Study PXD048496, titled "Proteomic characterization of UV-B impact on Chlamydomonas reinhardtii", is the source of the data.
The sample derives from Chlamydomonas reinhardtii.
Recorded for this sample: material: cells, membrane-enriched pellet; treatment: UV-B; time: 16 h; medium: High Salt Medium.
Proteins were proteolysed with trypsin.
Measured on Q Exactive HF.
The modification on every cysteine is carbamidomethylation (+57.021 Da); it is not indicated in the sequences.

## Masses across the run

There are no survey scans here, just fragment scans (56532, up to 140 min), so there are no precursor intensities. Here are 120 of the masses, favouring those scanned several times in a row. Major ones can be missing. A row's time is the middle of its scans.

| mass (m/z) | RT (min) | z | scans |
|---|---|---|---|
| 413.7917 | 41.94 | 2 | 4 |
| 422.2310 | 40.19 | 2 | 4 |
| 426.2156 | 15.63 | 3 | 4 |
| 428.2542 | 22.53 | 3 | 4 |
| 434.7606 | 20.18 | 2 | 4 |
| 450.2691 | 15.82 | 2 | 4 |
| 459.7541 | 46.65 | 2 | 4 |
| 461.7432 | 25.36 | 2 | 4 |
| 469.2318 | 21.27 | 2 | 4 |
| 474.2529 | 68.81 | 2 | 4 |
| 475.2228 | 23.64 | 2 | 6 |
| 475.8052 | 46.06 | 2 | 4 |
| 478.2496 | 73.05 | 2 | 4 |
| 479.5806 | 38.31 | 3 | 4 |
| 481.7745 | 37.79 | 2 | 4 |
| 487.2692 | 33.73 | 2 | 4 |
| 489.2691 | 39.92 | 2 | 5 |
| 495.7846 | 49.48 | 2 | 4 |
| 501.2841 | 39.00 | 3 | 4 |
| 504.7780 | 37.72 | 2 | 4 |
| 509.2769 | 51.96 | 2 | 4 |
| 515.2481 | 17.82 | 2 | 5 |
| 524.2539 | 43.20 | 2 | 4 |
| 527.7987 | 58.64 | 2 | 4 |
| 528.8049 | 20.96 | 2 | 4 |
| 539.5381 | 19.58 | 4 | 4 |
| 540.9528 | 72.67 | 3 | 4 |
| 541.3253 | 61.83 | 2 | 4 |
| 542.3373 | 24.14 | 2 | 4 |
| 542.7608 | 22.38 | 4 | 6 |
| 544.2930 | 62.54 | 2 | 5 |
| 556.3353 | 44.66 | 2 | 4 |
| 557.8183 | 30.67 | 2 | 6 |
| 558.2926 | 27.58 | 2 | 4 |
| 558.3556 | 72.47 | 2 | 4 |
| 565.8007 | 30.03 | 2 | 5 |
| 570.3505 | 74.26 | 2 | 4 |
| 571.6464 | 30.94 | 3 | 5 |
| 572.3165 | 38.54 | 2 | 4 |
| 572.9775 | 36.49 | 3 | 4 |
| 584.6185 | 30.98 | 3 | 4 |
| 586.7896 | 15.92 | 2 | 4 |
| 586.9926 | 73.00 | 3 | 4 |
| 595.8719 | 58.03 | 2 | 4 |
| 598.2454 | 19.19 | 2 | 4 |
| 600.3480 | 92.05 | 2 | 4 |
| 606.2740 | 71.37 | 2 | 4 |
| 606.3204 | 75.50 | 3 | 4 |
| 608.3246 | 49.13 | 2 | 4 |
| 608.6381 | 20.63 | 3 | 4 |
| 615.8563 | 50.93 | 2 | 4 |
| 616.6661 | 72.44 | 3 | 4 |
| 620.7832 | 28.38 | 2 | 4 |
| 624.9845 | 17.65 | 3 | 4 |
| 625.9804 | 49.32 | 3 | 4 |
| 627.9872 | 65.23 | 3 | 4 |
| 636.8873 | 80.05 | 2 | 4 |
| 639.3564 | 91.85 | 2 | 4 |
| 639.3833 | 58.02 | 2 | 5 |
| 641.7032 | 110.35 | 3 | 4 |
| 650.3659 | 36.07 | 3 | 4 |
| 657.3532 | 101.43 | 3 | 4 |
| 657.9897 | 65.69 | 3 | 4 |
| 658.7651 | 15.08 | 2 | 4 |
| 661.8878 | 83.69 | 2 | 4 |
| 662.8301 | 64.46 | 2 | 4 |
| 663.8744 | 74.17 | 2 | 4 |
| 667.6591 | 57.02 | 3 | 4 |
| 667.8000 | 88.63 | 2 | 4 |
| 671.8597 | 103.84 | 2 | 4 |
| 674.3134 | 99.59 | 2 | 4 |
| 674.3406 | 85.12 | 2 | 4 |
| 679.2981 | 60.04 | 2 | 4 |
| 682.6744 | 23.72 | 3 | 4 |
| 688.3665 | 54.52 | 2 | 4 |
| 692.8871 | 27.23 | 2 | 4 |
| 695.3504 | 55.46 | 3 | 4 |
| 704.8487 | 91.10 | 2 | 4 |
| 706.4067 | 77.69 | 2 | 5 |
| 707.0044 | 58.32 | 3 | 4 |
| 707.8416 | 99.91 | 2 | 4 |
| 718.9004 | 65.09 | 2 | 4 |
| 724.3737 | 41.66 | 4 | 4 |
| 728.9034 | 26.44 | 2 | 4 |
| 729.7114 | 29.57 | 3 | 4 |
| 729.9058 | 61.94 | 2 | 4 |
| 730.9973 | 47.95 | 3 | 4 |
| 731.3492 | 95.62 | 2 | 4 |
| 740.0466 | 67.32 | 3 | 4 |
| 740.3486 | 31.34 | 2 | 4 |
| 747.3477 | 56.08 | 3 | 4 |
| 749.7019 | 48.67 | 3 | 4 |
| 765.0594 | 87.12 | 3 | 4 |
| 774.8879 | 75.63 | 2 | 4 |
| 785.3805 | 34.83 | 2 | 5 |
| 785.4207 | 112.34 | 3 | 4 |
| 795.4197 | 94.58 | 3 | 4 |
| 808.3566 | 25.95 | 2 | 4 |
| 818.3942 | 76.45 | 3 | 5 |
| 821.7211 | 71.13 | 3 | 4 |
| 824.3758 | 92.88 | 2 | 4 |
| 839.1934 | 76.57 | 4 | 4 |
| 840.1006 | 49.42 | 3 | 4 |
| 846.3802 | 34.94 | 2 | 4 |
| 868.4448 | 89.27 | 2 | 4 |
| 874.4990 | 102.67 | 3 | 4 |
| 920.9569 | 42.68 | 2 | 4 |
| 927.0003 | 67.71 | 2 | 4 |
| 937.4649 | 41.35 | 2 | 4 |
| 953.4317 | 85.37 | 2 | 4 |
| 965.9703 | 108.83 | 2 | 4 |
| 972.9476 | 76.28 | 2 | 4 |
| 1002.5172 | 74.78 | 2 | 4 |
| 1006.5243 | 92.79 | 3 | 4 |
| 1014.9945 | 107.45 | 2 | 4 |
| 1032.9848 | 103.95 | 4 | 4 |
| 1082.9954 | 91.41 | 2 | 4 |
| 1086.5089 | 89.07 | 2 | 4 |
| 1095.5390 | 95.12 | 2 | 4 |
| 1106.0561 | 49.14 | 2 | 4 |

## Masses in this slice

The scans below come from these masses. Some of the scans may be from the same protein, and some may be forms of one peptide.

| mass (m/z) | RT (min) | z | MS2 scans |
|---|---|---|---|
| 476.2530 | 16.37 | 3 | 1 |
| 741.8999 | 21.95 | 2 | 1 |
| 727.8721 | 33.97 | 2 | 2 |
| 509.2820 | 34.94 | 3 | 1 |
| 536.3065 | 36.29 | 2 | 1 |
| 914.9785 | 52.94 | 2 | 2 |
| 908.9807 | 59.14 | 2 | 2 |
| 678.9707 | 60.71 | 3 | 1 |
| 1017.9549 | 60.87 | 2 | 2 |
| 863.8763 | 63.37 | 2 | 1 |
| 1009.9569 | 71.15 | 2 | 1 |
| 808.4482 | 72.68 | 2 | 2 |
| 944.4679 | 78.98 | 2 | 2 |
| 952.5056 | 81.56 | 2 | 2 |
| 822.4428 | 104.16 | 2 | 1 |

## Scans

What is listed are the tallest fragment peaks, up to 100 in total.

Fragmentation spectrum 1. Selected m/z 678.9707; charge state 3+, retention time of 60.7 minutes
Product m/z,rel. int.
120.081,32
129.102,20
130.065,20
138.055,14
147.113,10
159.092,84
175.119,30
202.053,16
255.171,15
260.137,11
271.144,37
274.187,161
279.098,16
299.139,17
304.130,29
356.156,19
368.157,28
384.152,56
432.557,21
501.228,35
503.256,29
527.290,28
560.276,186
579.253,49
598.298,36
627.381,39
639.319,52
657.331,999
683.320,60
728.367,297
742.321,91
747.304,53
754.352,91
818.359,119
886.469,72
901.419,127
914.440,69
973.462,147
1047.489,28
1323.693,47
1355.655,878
Possible sequences:
* AM(+15.99)YFGGVYDTWAPGGGDVR [90%]
Fragment annotation:
175.119	y1
274.187	y2
503.256	y5
560.276	y6
657.331	y7
728.367	y8
914.440	y9
742.321	b7
639.319	y7-H2O
579.253	b6-CH4SO
279.098	internal YD
368.157	internal YFG
384.152	internal PGGGD
120.081	immonium F
159.092	immonium W

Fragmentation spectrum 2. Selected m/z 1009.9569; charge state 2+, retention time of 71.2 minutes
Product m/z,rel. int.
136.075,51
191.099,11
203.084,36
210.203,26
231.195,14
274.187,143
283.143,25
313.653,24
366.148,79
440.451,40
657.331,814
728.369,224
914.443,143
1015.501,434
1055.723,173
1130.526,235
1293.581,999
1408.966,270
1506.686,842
Against scan 1, the neutral mass is about 15.99 Da lighter. Shared peaks include that scan's y2, y7, y8 and y9.
Possible sequences:
* AMYFGGVYDTWAPGGGDVR [99%]
Fragment annotation:
274.187	y2
657.331	y7
728.369	y8
914.443	y9
1015.501	y10
1130.526	y11
1293.581	y12
1506.686	y15
203.084	b2
366.148	b3
136.075	immonium Y

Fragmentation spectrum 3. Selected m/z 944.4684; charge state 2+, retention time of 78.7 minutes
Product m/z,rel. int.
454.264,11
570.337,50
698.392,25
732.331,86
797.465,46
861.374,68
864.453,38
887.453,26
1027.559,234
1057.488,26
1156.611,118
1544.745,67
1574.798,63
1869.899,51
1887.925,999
Possible sequences:
* (+27.99)-GIDRFDEPVLSMRPLD [35%]
Fragment annotation:
1027.559	y9
1156.611	y10
1574.798	y13
732.331	b6
861.374	b7
1057.488	b9
1544.745	b13
1887.925	prec

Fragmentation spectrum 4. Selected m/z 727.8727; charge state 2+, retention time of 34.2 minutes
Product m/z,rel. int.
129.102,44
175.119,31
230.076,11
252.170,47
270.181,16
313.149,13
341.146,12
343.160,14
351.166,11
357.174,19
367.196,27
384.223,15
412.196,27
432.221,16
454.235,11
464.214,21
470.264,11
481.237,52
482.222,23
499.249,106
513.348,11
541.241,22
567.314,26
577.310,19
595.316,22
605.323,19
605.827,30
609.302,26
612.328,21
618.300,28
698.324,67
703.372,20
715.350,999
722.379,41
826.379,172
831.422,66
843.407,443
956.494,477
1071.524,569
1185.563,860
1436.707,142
Possible sequences:
* (+27.99)-LKNDIQPWQER [85%]
Fragment annotation:
175.119	y1
432.221	y3
618.300	y4
715.350	y5
843.407	y6
956.494	y7
1071.524	y8
1185.563	y9
270.181	b2
384.223	b3
499.249	b4
612.328	b5
698.324	y5-NH3
826.379	y6-NH3
252.170	b2-H2O
367.196	b3-NH3
481.237	b4-H2O
482.222	b4-NH3
722.379	b6-H2O
230.076	internal ND
343.160	internal NDI
357.174	internal DIQ
412.196	internal QPW
541.241	internal PWQE

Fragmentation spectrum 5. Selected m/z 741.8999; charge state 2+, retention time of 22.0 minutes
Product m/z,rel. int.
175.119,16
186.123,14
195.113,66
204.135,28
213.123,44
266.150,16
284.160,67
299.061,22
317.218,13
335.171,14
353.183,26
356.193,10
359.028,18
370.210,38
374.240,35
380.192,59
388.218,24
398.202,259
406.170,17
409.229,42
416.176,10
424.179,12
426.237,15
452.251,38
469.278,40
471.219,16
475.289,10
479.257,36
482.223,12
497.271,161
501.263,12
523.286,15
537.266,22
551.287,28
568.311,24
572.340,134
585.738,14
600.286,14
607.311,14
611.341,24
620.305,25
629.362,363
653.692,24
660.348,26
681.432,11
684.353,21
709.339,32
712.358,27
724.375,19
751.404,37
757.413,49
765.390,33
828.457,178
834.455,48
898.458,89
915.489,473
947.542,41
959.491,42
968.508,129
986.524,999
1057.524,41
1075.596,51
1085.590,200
Possible sequences:
* (+42.01)-LGANVASAQGPTGLGK [75%]
Fragment annotation:
204.135	y2
317.218	y3
374.240	y4
475.289	y5
572.340	y6
629.362	y7
757.413	y8
828.457	y9
915.489	y10
986.524	y11
1085.590	y12
213.123	b2
284.160	b3
398.202	b4
497.271	b5
568.311	b6
186.123	y2-H2O
370.210	y8-H2O^2
898.458	y10-NH3
968.508	y11-H2O
195.113	b2-H2O
266.150	b3-H2O
380.192	b4-H2O
479.257	b5-H2O
551.287	b6-NH3
469.278	a5
356.193	internal ANVA
426.237	internal PTGLG

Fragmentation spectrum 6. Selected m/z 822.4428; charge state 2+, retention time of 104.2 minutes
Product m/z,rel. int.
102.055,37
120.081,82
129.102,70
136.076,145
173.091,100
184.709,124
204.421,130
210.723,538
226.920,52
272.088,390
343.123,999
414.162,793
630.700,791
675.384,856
Possible sequences:
* (+27.99)-GGEAALTAVETATLLAK [40%]
Fragment annotation:
272.088	b3
343.123	b4
414.162	b5
129.102	y1-H2O
173.091	internal TA
102.055	immonium E

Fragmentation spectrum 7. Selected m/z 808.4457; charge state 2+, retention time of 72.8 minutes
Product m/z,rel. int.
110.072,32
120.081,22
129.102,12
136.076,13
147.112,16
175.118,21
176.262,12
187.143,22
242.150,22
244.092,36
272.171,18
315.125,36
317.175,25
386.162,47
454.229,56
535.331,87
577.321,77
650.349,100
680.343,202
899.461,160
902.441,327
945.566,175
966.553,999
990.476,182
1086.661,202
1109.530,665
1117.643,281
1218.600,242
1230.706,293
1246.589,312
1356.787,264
Possible sequences:
* GGEAALTAVETATLLAK [90%]
Fragment annotation:
147.112	y1
945.566	y9
1117.643	y11
1230.706	y12
244.092	b3
315.125	b4
386.162	b5
899.461	b10
129.102	y1-H2O

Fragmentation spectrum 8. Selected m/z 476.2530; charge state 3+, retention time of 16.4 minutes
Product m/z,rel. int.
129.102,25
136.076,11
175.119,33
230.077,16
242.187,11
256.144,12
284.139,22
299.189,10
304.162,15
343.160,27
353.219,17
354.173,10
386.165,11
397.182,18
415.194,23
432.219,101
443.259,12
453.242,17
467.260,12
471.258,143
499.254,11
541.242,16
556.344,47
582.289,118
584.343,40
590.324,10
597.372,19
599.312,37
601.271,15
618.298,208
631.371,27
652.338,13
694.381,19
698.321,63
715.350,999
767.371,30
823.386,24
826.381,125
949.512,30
Relative to scan 4, this peptide measures about 27.99 Da lighter. The peaks in common include that scan's y1, y3, y4 and y5. Moved by the same mass: scan 4's b2 to 242.187, b4 to 471.258, b5 to 584.343.
Possible sequences:
* LKNDIQPWQER [99%]
Fragment annotation:
175.119	y1
304.162	y2
432.219	y3
618.298	y4
715.350	y5
242.187	b2
471.258	b4
584.343	b5
415.194	y3-NH3
601.271	y4-NH3
698.321	y5-NH3
826.381	y6-NH3
453.242	b4-H2O
694.381	b6-H2O
443.259	a4
556.344	a5
230.077	internal ND
256.144	internal PW-CO
284.139	internal PW
343.160	internal NDI
541.242	internal PWQE

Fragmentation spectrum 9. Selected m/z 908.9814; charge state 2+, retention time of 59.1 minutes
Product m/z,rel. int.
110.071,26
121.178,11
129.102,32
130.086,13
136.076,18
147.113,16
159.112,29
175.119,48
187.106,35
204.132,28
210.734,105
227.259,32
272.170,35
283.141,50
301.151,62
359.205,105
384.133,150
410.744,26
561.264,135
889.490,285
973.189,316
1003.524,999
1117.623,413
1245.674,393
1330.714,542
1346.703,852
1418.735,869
Possible sequences:
* SVGGVATEINAVNFVSPR [99%]
Fragment annotation:
175.119	y1
272.170	y2
359.205	y3
889.490	y8
1003.524	y9
1245.674	y11
1346.703	y12
187.106	b2
301.151	b4
283.141	b4-H2O
159.112	a2

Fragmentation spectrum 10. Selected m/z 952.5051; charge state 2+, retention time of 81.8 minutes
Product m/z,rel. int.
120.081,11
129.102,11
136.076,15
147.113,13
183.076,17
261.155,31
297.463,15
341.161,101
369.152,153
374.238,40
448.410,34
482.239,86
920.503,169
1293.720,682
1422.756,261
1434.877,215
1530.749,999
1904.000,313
Possible sequences:
* (+27.99)-GPWLEPLRGPNGLDLNK [40%]
Fragment annotation:
147.113	y1
261.155	y2
374.238	y3
1293.720	y12
1422.756	y13
183.076	b2
369.152	b3
482.239	b4
1530.749	b14
129.102	y1-H2O
341.161	a3
1904.000	prec

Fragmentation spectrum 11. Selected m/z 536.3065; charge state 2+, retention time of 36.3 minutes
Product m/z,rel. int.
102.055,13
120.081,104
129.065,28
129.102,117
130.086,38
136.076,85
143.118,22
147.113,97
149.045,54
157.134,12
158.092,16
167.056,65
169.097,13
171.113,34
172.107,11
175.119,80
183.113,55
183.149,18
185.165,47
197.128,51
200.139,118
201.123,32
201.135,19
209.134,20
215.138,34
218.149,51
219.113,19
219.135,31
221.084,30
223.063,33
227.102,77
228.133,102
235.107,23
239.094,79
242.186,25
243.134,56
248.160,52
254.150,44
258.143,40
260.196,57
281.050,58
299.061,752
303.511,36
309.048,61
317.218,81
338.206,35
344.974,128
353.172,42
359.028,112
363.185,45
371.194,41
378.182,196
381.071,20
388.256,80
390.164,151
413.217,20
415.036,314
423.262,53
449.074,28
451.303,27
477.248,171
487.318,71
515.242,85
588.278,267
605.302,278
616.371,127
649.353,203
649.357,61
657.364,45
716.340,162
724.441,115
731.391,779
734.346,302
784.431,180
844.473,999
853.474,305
Possible sequences:
* GAVLDEVAGLK [99%]
Fragment annotation:
147.113	y1
260.196	y2
317.218	y3
388.256	y4
487.318	y5
616.371	y6
731.391	y7
844.473	y8
129.065	b2
228.133	b3
129.102	y1-H2O
130.086	y1-NH3
242.186	y2-H2O
200.139	a3
102.055	immonium E

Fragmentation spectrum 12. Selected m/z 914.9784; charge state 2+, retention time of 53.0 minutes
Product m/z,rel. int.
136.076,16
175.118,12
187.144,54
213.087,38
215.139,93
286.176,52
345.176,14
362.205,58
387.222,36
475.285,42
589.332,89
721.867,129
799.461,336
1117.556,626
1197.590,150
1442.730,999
Possible sequences:
* TLATPDLGCTPINLGTGK [90%]
Fragment annotation:
362.205	y4
475.285	y5
589.332	y6
799.461	y8
1117.556	y11
1442.730	y14
721.867	y14^2
215.139	b2
286.176	b3
387.222	b4
345.176	y4-NH3
187.144	a2
213.087	internal PD

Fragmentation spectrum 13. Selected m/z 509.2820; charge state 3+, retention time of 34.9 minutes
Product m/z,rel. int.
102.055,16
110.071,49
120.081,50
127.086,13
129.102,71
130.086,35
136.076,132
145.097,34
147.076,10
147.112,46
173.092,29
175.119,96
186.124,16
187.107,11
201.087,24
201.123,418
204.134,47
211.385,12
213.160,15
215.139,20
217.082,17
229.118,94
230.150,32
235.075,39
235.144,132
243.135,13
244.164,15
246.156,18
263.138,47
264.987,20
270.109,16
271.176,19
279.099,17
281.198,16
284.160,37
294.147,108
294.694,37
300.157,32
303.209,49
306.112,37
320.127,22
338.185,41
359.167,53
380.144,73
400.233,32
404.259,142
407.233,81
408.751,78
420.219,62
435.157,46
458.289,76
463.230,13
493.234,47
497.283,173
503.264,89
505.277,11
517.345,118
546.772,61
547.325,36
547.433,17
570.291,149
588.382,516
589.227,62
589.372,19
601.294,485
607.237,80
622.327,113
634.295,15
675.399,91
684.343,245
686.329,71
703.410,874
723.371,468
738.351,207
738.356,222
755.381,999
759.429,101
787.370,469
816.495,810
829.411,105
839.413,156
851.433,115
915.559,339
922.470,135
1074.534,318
Possible sequences:
* RSDIEHLATSLVGK [90%]
Fragment annotation:
147.112	y1
204.134	y2
675.399	y7
359.167	b3
601.294	b5
738.351	b6
851.433	b7
922.470	b8
129.102	y1-H2O
130.086	y1-NH3
186.124	y2-H2O
187.107	y2-NH3
503.264	b9-H2O^2
546.772	b10-H2O^2
102.055	immonium E
110.071	immonium H
Likely interfering peptide: ATM(+15.99)SAEVLDALTKR (3+), giving b2 173.092, y1 175.119, b3 320.127, y3 404.259, y4 517.345, y5 588.382, b6 607.237, y6 703.410, y7 816.495, y8 915.559

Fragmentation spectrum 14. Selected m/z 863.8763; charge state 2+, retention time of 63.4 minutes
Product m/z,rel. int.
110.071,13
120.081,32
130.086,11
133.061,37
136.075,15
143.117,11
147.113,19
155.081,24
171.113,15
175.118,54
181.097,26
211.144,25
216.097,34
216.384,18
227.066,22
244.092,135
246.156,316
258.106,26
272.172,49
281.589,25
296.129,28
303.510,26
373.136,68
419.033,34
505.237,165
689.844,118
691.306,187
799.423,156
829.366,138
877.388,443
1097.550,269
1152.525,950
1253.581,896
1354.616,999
Possible sequences:
* DQETTGFAWWSGN(+0.98)AR [98%]
Fragment annotation:
175.118	y1
246.156	y2
505.237	y5
691.306	y6
877.388	y7
1152.525	y10
1253.581	y11
1354.616	y12
244.092	b2
373.136	b3
227.066	b2-NH3
216.097	a2
258.106	internal QE
120.081	immonium F

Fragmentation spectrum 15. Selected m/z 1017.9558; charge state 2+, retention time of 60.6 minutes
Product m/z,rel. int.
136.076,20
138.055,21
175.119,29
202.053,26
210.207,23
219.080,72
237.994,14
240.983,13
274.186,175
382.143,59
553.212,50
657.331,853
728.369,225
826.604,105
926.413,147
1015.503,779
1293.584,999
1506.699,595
The same neutral mass as scan 1, in a different charge state and at about the same time. Shared peaks include scan 1's y1, y2, y7 and y8.
Possible sequences:
* AM(+15.99)YFGGVYDTWAPGGGDVR [99%]
Fragment annotation:
175.119	y1
274.186	y2
657.331	y7
728.369	y8
1015.503	y10
1293.584	y12
1506.699	y15
219.080	b2
382.143	b3
136.076	immonium Y

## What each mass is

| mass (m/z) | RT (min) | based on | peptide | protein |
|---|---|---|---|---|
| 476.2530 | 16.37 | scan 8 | LKNDIQPWQER | psbC |
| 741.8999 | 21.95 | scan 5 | (+42.01)-LGANVASAQGPTGLGK (uncertain) | psbC, if the peptide is right |
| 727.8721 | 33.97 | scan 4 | (+27.99)-LKNDIQPWQER | psbC |
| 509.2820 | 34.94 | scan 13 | RSDIEHLATSLVGK | SF-assemblin (Q39618) |
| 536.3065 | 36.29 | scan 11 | GAVLDEVAGLK | SF-assemblin (Q39618) |
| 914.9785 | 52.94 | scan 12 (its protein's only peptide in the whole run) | TLATPDLGCTPINLGTGK | UDP-glucose 4-epimerase (A8J9S9) (rests on one peptide) |
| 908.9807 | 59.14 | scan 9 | SVGGVATEINAVNFVSPR | psbC |
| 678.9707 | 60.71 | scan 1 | AM(+15.99)YFGGVYDTWAPGGGDVR | psbC |
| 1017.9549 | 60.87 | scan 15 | AM(+15.99)YFGGVYDTWAPGGGDVR | psbC |
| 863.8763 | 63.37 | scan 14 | DQETTGFAWWSGN(+0.98)AR | psbC |
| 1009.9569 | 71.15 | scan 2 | AMYFGGVYDTWAPGGGDVR | psbC |
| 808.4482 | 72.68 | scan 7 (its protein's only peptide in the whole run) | GGEAALTAVETATLLAK | 6,7-dimethyl-8-ribityllumazine synthase (A8I8Z1) (rests on one peptide) |
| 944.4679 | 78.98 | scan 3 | (+27.99)-GIDRFDEPVLSMRPLD (only a guess) | psbC, if the peptide is right |
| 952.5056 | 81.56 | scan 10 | (+27.99)-GPWLEPLRGPNGLDLNK (only a guess) | psbC, if the peptide is right |
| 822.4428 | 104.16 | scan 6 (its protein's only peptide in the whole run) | (+27.99)-GGEAALTAVETATLLAK (only a guess) | 6,7-dimethyl-8-ribityllumazine synthase (A8I8Z1), if the peptide is right (rests on one peptide) |

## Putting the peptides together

- Scans 1, 2, 4, 8, 9, 14 and 15: 4 peptides of Photosystem II CP43 reaction center protein (psbC, P10898). These scans cover residues 15-29, 167-185, 368-378 and 394-411 of its 461 residues. Scans 3, 5 and 10 may belong here too.
- Scans 11 and 13: 2 peptides of SF-assemblin (Q39618). These scans cover residues 145-158 and 229-239 of its 276 residues.